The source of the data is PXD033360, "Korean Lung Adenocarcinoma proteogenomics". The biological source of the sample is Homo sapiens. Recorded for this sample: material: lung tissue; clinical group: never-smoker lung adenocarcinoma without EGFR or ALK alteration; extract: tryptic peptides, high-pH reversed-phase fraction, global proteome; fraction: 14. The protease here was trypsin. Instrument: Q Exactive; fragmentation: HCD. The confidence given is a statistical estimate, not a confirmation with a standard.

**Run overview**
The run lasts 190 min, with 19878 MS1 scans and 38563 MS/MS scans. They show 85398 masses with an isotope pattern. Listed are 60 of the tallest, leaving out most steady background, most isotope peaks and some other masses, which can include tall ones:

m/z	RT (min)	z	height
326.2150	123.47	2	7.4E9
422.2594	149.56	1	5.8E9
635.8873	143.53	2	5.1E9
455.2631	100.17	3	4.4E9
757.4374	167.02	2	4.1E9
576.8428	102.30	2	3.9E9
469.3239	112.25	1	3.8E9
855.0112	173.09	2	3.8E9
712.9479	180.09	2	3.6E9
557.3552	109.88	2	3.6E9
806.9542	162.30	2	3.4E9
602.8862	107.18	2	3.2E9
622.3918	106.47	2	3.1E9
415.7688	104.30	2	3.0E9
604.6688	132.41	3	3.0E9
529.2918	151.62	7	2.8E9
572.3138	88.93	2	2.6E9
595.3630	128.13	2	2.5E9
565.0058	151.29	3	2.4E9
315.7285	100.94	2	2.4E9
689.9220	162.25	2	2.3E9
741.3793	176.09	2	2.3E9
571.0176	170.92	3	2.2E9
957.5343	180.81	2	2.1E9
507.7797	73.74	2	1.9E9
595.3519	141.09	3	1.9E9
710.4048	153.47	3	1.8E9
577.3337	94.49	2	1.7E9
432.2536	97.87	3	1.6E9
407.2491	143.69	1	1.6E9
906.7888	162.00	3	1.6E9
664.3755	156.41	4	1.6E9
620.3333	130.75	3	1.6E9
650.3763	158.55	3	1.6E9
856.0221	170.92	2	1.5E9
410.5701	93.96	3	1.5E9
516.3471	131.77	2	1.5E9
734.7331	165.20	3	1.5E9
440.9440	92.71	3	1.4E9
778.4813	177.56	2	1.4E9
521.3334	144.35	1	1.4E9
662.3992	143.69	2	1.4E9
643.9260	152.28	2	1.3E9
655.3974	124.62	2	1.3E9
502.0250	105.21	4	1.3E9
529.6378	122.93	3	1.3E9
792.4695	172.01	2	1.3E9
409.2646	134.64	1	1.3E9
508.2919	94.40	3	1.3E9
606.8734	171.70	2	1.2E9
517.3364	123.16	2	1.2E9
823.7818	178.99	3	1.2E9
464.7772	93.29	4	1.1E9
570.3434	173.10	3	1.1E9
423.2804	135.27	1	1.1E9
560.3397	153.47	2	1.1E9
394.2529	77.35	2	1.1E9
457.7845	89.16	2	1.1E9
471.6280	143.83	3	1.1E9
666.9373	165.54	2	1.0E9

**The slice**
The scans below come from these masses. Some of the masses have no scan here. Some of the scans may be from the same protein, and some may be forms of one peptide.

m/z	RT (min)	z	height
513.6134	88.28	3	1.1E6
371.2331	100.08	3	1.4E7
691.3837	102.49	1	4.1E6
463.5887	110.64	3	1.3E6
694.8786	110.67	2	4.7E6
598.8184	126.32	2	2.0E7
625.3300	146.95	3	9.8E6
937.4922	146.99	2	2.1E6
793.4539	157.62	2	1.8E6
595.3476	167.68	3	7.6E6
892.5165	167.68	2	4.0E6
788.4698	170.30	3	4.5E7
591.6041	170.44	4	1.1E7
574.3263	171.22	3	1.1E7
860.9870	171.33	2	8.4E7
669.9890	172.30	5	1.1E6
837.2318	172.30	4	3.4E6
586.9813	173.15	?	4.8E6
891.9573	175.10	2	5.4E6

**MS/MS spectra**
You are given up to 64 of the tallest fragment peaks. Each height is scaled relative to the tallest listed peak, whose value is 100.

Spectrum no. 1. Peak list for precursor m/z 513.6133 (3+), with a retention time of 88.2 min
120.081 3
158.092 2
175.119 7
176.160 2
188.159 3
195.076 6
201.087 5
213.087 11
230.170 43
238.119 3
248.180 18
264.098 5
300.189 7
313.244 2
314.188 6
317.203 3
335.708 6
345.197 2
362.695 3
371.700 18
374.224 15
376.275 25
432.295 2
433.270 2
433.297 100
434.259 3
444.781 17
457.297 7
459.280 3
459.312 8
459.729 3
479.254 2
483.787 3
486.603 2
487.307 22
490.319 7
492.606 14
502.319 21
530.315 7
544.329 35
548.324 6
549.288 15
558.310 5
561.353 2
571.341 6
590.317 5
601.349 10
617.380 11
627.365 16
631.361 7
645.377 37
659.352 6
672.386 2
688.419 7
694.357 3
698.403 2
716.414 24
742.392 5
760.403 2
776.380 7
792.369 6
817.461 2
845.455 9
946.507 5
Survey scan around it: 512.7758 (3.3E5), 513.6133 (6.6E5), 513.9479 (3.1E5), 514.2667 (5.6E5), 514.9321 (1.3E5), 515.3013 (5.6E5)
Peptide candidates:
#1 [TMT6plex]-SGLGTAEM[Oxidation]NGK[TMT6plex] [firm]
From: Influenza virus NS1A-binding protein (IVNS1ABP, Q9Y6Y0)
Fragment assignments: {"internal AE": 201.087, "whole tag": 230.170, "b(1)": 317.203, "b(2)": 374.224, "y(1)": 376.275, "y(2)": 433.297, "a(3)": 459.312, "b(3)": 487.307, "y(3)-NH3": 530.315, "b(4)": 544.329, "a(5)": 617.380, "b(5)-H2O": 627.365, "b(5)": 645.377, "a(6)": 688.419, "b(6)-H2O": 698.403, "b(6)": 716.414, "a(7)": 817.461, "b(7)": 845.455}

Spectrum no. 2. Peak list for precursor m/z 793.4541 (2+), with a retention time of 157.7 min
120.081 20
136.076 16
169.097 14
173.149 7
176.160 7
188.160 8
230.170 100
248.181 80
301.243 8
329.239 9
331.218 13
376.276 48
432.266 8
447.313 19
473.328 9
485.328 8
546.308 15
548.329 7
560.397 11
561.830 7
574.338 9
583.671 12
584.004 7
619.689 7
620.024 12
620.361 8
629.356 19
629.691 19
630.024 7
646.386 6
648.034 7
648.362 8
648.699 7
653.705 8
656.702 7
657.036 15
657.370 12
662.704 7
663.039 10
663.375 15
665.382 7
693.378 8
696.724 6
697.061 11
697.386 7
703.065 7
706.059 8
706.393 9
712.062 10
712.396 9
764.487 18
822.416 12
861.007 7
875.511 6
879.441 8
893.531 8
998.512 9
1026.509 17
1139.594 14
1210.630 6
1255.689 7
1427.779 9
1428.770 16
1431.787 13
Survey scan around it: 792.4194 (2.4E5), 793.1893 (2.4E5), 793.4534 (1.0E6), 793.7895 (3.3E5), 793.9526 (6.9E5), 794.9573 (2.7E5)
Peptide candidates:
#1 [TMT6plex]-TTNFEGFLAK[TMT6plex] [firm]
From: Vacuolar protein sorting-associated protein 53 homolog (VPS53, Q5VIR6)
Fragment assignments: {"F immonium": 120.081, "whole tag": 230.170, "b(1)": 331.218, "y(1)": 376.276, "b(2)": 432.266, "y(2)": 447.313, "b(3)": 546.308, "y(3)": 560.397, "a(4)": 665.382, "b(4)": 693.378, "y(5)": 764.487, "b(5)": 822.416, "y(6)-H2O": 875.511, "b(6)": 879.441, "y(6)": 893.531, "a(7)": 998.512, "b(7)": 1026.509, "b(8)": 1139.594, "b(9)": 1210.630, "y(9)": 1255.689}

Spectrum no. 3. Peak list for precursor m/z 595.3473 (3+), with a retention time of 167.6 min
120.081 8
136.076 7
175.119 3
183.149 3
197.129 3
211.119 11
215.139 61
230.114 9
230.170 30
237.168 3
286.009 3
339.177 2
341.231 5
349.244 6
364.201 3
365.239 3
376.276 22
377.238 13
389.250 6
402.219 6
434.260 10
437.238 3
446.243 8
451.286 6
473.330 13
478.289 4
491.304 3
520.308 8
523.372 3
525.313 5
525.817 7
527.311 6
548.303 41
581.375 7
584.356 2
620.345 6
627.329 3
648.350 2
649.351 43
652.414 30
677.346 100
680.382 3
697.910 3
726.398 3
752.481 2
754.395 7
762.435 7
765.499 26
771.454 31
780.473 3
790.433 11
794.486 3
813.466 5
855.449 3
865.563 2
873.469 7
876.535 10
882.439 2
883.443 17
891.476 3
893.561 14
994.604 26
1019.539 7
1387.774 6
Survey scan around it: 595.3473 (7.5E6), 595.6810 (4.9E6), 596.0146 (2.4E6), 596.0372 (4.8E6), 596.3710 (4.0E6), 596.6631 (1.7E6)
Peptide candidates:
#1 [TMT6plex]-FGNEITQLARPLPV [firm]
From: Nuclear protein localization protein 4 homolog (NPLOC4, Q8TAT6)
Fragment assignments: {"F immonium": 120.081, "y(2)-H2O": 197.129, "y(2)": 215.139, "internal TQ": 230.114, "whole tag": 230.170, "internal LAR": 341.231, "a(1)": 349.244, "b(1)": 377.238, "b(2)": 434.260, "a(3)": 520.308, "b(3)": 548.303, "y(5)": 581.375, "a(4)": 649.351, "y(6)": 652.414, "b(4)": 677.346, "b(10)^2": 680.382, "a(5)": 762.435, "y(7)": 765.499, "b(5)": 790.433, "b(6)-H2O": 873.469, "y(8)-NH3": 876.535, "b(6)": 891.476, "y(8)": 893.561, "y(9)": 994.604, "b(7)": 1019.539}

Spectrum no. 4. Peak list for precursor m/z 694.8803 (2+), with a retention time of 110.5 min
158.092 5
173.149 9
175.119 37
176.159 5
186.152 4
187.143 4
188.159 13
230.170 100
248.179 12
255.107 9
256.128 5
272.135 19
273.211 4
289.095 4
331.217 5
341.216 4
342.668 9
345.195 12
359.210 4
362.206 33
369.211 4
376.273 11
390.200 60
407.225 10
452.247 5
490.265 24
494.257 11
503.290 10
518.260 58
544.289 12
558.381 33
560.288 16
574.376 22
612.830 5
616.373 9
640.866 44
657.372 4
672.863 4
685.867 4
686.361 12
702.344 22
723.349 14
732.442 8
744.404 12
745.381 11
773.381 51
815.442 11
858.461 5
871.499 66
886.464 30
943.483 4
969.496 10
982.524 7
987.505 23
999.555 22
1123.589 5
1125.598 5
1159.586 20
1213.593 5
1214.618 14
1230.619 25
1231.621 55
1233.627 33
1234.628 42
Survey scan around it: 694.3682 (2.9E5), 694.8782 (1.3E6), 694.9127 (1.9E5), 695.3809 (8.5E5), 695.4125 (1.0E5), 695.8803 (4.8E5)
Peptide candidates:
#1 [TMT6plex]-C[Carbamidomethyl]QPSAITLNR [firm]
From: Nuclear protein localization protein 4 homolog (NPLOC4, Q8TAT6)
Fragment assignments: {"y(1)-NH3": 158.092, "y(1)": 175.119, "whole tag": 230.170, "internal PSA": 256.128, "y(2)-NH3": 272.135, "a(1)": 362.206, "internal PSAI": 369.211, "b(1)": 390.200, "a(2)": 490.265, "y(4)": 503.290, "b(2)": 518.260, "y(5)": 616.373, "p-H2O^2": 685.867, "p-NH3^2": 686.361, "b(4)": 702.344, "a(5)": 745.381, "b(5)": 773.381, "y(8)": 871.499, "b(6)": 886.464, "b(7)-H2O": 969.496, "y(9)-NH3": 982.524, "b(7)": 987.505, "y(9)": 999.555}

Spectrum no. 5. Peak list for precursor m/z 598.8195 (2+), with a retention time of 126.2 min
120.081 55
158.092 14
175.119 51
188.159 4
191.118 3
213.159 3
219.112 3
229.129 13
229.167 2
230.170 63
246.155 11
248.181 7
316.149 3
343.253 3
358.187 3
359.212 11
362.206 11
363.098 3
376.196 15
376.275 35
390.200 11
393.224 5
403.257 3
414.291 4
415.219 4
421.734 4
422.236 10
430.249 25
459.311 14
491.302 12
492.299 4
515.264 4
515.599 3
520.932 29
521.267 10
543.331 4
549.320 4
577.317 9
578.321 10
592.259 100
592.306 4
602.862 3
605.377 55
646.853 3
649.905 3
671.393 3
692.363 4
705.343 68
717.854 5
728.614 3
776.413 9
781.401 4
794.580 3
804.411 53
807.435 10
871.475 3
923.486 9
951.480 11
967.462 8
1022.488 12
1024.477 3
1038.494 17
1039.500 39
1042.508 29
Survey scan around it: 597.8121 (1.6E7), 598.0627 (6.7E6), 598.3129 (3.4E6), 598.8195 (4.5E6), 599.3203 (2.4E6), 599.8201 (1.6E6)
Peptide candidates:
#1 [TMT6plex]-C[Carbamidomethyl]SDIVFAR [firm]
From: Programmed cell death 6-interacting protein (PDCD6IP, Q8WUM4)
Fragment assignments: {"F immonium": 120.081, "y(1)-NH3": 158.092, "y(1)": 175.119, "internal FA-CO": 191.118, "internal IV": 213.159, "internal FA": 219.112, "y(2)-NH3": 229.129, "whole tag": 230.170, "y(2)": 246.155, "internal SDI": 316.149, "a(1)": 362.206, "y(3)-NH3": 376.196, "b(1)": 390.200, "y(3)": 393.224, "internal SDIV": 415.219, "b(3)": 592.259, "y(5)": 605.377, "b(4)": 705.343, "a(5)": 776.413, "b(5)": 804.411, "y(7)": 807.435, "a(6)": 923.486, "b(6)": 951.480}

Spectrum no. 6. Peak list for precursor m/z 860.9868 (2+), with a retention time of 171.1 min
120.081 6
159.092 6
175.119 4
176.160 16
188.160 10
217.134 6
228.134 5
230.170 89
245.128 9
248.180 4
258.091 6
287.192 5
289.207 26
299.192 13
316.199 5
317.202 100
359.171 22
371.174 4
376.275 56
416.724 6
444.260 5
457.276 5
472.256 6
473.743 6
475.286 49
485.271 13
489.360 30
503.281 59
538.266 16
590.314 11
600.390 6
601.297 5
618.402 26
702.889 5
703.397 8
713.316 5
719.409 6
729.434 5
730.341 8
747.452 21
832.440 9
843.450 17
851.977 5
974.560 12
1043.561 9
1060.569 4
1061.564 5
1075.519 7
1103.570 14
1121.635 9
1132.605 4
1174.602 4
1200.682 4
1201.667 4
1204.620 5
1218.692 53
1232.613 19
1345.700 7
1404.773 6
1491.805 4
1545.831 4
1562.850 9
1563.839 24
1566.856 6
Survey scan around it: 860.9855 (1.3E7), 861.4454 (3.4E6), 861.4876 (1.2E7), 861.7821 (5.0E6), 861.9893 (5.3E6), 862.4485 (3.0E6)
Peptide candidates:
#1 [TMT6plex]-SWPFNLEEIK[TMT6plex] [firm]
From: Ribonuclease T2 (RNASET2, O00584)
Fragment assignments: {"F immonium": 120.081, "W immonium": 159.092, "internal PF-CO": 217.134, "internal NL": 228.134, "whole tag": 230.170, "internal PF": 245.128, "a(1)": 289.207, "b(1)": 317.202, "internal PFN": 359.171, "y(1)": 376.275, "internal PFNL": 472.256, "a(2)": 475.286, "b(2)-H2O": 485.271, "y(2)": 489.360, "b(2)": 503.281, "y(3)-H2O": 600.390, "internal PFNLE": 601.297, "y(3)": 618.402, "y(9)^2": 702.889, "y(9)^2 M+1": 703.397, "y(4)-H2O": 729.434, "internal PFNLEE": 730.341, "p-H2O^2": 851.977, "b(7)": 1103.570, "y(7)": 1121.635, "y(8)-H2O": 1200.682, "y(8)-NH3": 1201.667, "a(8)": 1204.620, "y(8)": 1218.692, "b(8)": 1232.613, "b(9)": 1345.700, "y(9)": 1404.773}

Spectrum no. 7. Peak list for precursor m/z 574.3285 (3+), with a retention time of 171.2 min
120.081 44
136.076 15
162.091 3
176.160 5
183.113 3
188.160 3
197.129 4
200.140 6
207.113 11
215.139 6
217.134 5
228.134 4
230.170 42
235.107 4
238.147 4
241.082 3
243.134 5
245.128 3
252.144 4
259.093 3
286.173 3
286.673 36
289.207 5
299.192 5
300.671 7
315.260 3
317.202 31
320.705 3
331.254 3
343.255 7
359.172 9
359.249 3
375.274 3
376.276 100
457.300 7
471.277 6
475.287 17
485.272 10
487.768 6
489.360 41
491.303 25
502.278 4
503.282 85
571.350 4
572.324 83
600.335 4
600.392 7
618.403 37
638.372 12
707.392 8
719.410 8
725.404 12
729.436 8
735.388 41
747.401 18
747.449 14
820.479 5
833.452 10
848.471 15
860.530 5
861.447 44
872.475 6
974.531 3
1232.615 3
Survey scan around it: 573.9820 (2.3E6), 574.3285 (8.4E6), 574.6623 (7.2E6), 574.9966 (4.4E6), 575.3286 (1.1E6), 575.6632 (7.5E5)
Same neutral mass as scan 6, at another charge and at about the same time. The peaks in common include that scan's b(1), b(2), b(8), y(1), y(2) and y(3).
Peptide candidates:
#1 [TMT6plex]-SWPFNLEEIK[TMT6plex] [firm]
From: Ribonuclease T2 (RNASET2, O00584)
Fragment assignments: {"F immonium": 120.081, "internal NL-CO": 200.140, "internal LE-CO": 215.139, "internal PF-CO": 217.134, "internal NL": 228.134, "whole tag": 230.170, "internal EE-H2O": 241.082, "internal LE": 243.134, "internal PF": 245.128, "internal EE": 259.093, "a(1)": 289.207, "b(1)": 317.202, "internal PFN": 359.172, "y(1)-NH3": 359.249, "y(1)": 376.276, "a(2)": 475.287, "b(2)-H2O": 485.272, "y(2)": 489.360, "b(2)": 503.282, "b(3)": 600.335, "y(3)-H2O": 600.392, "y(3)": 618.403, "a(4)": 719.410, "y(4)-H2O": 729.436, "b(4)": 747.401, "y(4)": 747.449, "a(5)": 833.452, "y(5)": 860.530, "b(5)": 861.447, "b(6)": 974.531, "b(8)": 1232.615}
Probable second peptide in the scan: [TMT6plex]-LNDYIFSFDK[TMT6plex]/3 at m/z 573.98, with b(2) 457.300, y(2) 491.303, b(3) 572.324, y(3) 638.372, y(4) 725.404, b(4) 735.388, b(5) 848.471, y(5) 872.475

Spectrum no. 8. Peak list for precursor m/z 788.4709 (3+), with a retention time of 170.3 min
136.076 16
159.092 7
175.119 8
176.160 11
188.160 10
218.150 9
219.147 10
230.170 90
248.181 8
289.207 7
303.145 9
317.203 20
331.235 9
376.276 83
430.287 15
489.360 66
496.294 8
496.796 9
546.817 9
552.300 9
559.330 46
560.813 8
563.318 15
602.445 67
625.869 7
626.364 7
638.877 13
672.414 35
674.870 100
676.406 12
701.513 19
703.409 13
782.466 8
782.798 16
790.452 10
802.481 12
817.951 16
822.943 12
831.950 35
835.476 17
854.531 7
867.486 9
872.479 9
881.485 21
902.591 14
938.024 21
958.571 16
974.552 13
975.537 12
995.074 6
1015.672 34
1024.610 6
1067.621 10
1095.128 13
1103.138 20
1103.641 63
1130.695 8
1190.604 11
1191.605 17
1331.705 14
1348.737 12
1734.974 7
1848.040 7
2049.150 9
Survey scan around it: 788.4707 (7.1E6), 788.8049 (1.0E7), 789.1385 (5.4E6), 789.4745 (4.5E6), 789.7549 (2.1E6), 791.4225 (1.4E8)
Peptide candidates:
#1 [TMT6plex]-SLELYRELDLNSVLLK[TMT6plex] [firm]
From: Ribonuclease T2 (RNASET2, O00584)
Fragment assignments: {"Y immonium": 136.076, "whole tag": 230.170, "a(1)": 289.207, "b(1)": 317.203, "y(1)": 376.276, "b(2)": 430.287, "y(2)": 489.360, "b(6)^2": 496.294, "b(6)^2 M+1": 496.796, "b(7)-NH3^2": 552.300, "b(3)": 559.330, "b(7)^2": 560.813, "y(3)": 602.445, "b(4)": 672.414, "b(9)^2": 674.870, "y(4)": 701.513, "p-H2O^3": 782.466, "p-NH3^3": 782.798, "b(12)-H2O^2": 822.943, "b(12)^2": 831.950, "b(5)": 835.476, "b(13)-H2O^2": 872.479, "b(13)^2": 881.485, "y(6)": 902.591, "b(14)^2": 938.024, "b(6)-NH3": 974.552, "y(7)": 1015.672, "y(8)": 1130.695, "b(9)-NH3": 1331.705, "b(9)": 1348.737}
Probable second peptide in the scan: [TMT6plex]-WFLNGQEETAGVVSTNLIR/3 at m/z 788.42, with y(1) 175.119, b(2) 563.318, b(3) 676.406, y(6) 703.409, y(7) 802.481, y(9) 958.571

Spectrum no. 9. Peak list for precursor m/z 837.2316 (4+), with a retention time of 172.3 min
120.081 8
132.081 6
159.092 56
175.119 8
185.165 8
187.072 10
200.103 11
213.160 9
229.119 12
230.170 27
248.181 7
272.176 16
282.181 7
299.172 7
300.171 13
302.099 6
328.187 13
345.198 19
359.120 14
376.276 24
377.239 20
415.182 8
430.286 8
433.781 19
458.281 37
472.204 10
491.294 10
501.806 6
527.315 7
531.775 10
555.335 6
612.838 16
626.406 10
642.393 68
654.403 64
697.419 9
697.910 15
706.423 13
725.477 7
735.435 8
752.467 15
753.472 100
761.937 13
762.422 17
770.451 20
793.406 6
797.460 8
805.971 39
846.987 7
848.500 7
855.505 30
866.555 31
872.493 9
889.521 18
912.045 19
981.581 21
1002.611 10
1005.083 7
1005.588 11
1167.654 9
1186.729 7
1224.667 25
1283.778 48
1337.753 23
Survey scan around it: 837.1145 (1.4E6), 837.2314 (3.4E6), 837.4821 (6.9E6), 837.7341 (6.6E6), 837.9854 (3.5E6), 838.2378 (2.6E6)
Peptide candidates:
#1 [TMT6plex]-DIPVVIDADGLWLVAQQPALIHGYRK[TMT6plex] [firm]
From: ATP-dependent (S)-NAD(P)H-hydrate dehydratase (NAXD, Q8IW45)
Fragment assignments: {"W immonium": 159.092, "internal VI-CO": 185.165, "internal DA": 187.072, "internal AQ": 200.103, "internal VI": 213.160, "internal ID": 229.119, "whole tag": 230.170, "internal LW-CO": 272.176, "internal PAL": 282.181, "internal VAQ": 299.172, "internal LW": 300.171, "internal DAD": 302.099, "internal VID": 328.187, "b(1)": 345.198, "internal DADG": 359.120, "y(1)": 376.276, "internal IDAD": 415.182, "a(2)": 430.286, "b(2)": 458.281, "y(6)^2": 501.806, "b(3)": 555.335, "a(4)": 626.406, "y(9)^2": 642.393, "b(4)": 654.403, "y(10)-NH3^2": 697.910, "y(10)^2": 706.423, "a(5)": 725.477, "y(4)-NH3": 735.435, "y(4)": 752.467, "b(5)": 753.472, "y(11)-NH3^2": 761.937, "y(11)^2": 770.451, "y(12)-NH3^2": 797.460, "y(12)^2": 805.971, "y(13)-NH3^2": 846.987, "y(13)^2": 855.505, "b(6)": 866.555, "y(5)-NH3": 872.493, "y(5)": 889.521, "y(14)^2": 912.045, "b(7)": 981.581, "y(6)": 1002.611, "y(15)^2": 1005.083, "y(15)^2 M+1": 1005.588, "b(9)": 1167.654, "y(8)": 1186.729, "b(10)": 1224.667, "y(9)": 1283.778, "b(11)": 1337.753}

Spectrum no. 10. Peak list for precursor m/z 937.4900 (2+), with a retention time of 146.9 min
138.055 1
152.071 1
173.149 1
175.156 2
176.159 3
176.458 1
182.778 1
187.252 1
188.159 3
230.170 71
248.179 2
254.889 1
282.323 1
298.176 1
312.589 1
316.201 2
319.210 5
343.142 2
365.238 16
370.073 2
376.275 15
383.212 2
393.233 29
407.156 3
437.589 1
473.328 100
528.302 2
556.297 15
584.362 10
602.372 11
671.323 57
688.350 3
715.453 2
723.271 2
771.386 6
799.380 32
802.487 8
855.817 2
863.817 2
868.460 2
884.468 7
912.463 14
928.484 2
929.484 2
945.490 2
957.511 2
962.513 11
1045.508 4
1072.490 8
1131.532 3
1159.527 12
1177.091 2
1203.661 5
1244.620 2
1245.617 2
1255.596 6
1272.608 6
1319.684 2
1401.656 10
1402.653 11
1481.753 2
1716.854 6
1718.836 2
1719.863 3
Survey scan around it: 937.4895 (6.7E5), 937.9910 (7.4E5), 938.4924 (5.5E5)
Peptide candidates:
#1 [TMT6plex]-YYDQIC[Carbamidomethyl]SIEPK[TMT6plex] [firm]
From: Programmed cell death 6-interacting protein (PDCD6IP, Q8WUM4)
Fragment assignments: {"whole tag": 230.170, "a(1)": 365.238, "y(1)": 376.275, "b(1)": 393.233, "internal YDQ": 407.156, "y(2)": 473.328, "a(2)": 528.302, "b(2)": 556.297, "y(3)-H2O": 584.362, "y(3)": 602.372, "b(3)": 671.323, "y(4)": 715.453, "a(4)": 771.386, "b(4)": 799.380, "y(5)": 802.487, "a(5)": 884.468, "b(5)": 912.463, "p-H2O^2": 928.484, "y(6)-NH3": 945.490, "y(6)": 962.513, "b(6)": 1072.490, "a(7)": 1131.532, "b(7)": 1159.527, "y(8)": 1203.661, "a(8)": 1244.620, "a(8) M+1": 1245.617, "b(8)-NH3": 1255.596, "b(8)": 1272.608, "b(9)": 1401.656, "b(9) M+1": 1402.653, "y(10)": 1481.753}

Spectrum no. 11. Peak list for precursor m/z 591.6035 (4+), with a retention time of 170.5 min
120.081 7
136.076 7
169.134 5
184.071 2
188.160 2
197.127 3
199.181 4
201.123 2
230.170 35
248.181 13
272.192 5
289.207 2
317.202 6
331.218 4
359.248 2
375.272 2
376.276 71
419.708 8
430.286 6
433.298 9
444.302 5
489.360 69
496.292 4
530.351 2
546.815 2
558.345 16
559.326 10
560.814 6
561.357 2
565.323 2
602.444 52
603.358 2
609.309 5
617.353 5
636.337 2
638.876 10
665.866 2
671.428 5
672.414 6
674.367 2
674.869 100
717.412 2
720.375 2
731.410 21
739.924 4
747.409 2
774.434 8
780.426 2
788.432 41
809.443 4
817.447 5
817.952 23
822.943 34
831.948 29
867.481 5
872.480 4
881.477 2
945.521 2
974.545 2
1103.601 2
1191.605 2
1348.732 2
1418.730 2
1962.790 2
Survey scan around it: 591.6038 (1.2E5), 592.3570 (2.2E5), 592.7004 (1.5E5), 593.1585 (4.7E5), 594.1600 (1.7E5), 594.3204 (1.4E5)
Same neutral mass as scan 8, in a different charge state and at about the same time. Recurring here: that scan's b(7)^2, b(9), b(9)^2, b(12)^2, b(13)^2, y(1), y(2) and y(3).
Peptide candidates:
#1 [TMT6plex]-SLELYRELDLNSVLLK[TMT6plex] [firm]
From: Ribonuclease T2 (RNASET2, O00584)
Fragment assignments: {"Y immonium": 136.076, "whole tag": 230.170, "a(1)": 289.207, "b(1)": 317.202, "y(1)-NH3": 359.248, "y(1)": 376.276, "b(2)": 430.286, "y(2)": 489.360, "b(6)^2": 496.292, "b(3)": 559.326, "b(7)^2": 560.814, "y(3)": 602.444, "b(8)^2": 617.353, "b(9)-H2O^2": 665.866, "b(4)": 672.414, "b(9)^2": 674.869, "b(10)^2": 731.410, "b(11)^2": 788.432, "b(12)-H2O^2": 822.943, "b(12)^2": 831.948, "b(13)-H2O^2": 872.480, "b(13)^2": 881.477, "b(6)-NH3": 974.545, "b(7)-NH3": 1103.601, "b(9)": 1348.732}

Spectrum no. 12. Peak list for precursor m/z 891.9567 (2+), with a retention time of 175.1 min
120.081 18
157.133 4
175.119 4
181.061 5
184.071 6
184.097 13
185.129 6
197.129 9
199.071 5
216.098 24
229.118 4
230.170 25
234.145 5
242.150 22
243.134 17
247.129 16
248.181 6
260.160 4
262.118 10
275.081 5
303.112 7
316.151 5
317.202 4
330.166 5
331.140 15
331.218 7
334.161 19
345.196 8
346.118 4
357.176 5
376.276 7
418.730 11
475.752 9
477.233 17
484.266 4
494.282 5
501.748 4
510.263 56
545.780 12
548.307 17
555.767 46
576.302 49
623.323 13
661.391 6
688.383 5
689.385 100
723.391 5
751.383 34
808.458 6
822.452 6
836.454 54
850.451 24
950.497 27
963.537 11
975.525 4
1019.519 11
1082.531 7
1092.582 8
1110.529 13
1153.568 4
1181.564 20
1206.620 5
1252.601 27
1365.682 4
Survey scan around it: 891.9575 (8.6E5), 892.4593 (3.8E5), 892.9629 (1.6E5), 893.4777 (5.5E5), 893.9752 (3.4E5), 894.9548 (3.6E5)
Peptide candidates:
#1 [TMT6plex]-SC[Carbamidomethyl]VLFNC[Carbamidomethyl]AALASQI [firm]
From: Programmed cell death 6-interacting protein (PDCD6IP, Q8WUM4)
Fragment assignments: {"F immonium": 120.081, "internal AL-CO": 157.133, "internal AL": 185.129, "internal SQ": 216.098, "whole tag": 230.170, "y(2)-H2O": 242.150, "y(2)-NH3": 243.134, "y(2)": 260.160, "internal FN": 262.118, "internal NC[Carbamidomethyl]": 275.081, "internal C[Carbamidomethyl]AA": 303.112, "b(1)": 317.202, "y(3)-NH3": 330.166, "internal NC[Carbamidomethyl]A": 346.118, "b(2)": 477.233, "a(3)": 548.307, "b(3)": 576.302, "a(4)": 661.391, "b(4)": 689.385, "a(5)": 808.458, "b(5)": 836.454, "b(6)": 950.497, "a(7)": 1082.531, "b(7)": 1110.529, "a(8)": 1153.568, "b(8)": 1181.564, "b(9)": 1252.601, "b(10)": 1365.682}

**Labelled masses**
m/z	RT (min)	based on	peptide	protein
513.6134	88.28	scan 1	[TMT6plex]-SGLGTAEM[Oxidation]NGK[TMT6plex]	IVNS1ABP
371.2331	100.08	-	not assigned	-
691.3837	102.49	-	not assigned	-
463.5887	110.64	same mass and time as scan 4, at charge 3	[TMT6plex]-C[Carbamidomethyl]QPSAITLNR	NPLOC4
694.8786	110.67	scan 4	[TMT6plex]-C[Carbamidomethyl]QPSAITLNR	NPLOC4
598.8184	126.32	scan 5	[TMT6plex]-C[Carbamidomethyl]SDIVFAR	PDCD6IP
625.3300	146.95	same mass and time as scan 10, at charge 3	[TMT6plex]-YYDQIC[Carbamidomethyl]SIEPK[TMT6plex]	PDCD6IP
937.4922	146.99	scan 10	[TMT6plex]-YYDQIC[Carbamidomethyl]SIEPK[TMT6plex]	PDCD6IP
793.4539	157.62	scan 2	[TMT6plex]-TTNFEGFLAK[TMT6plex]	VPS53
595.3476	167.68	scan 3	[TMT6plex]-FGNEITQLARPLPV	NPLOC4
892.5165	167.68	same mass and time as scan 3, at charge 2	[TMT6plex]-FGNEITQLARPLPV	NPLOC4
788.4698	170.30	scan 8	[TMT6plex]-SLELYRELDLNSVLLK[TMT6plex]	RNASET2
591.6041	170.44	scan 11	[TMT6plex]-SLELYRELDLNSVLLK[TMT6plex]	RNASET2
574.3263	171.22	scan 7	[TMT6plex]-SWPFNLEEIK[TMT6plex]	RNASET2
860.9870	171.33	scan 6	[TMT6plex]-SWPFNLEEIK[TMT6plex]	RNASET2
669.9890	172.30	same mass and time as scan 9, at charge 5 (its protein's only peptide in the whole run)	[TMT6plex]-DIPVVIDADGLWLVAQQPALIHGYRK[TMT6plex]	NAXD (rests on one peptide)
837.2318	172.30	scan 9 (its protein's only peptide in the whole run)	[TMT6plex]-DIPVVIDADGLWLVAQQPALIHGYRK[TMT6plex]	NAXD (rests on one peptide)
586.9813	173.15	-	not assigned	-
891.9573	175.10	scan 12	[TMT6plex]-SC[Carbamidomethyl]VLFNC[Carbamidomethyl]AALASQI	PDCD6IP

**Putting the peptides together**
- Scans 3 and 4: 2 peptides of Nuclear protein localization protein 4 homolog (NPLOC4, Q8TAT6). These scans cover residues 208-217 and 432-445 of its 608 residues.
- Scans 5, 10 and 12: 3 peptides of Programmed cell death 6-interacting protein (PDCD6IP, Q8WUM4). These scans cover residues 71-81, 121-134 and 691-698 of its 868 residues.
- Scans 6, 7, 8 and 11: 2 peptides of Ribonuclease T2 (RNASET2, O00584). These scans cover residues 78-87 and 138-153 of its 256 residues.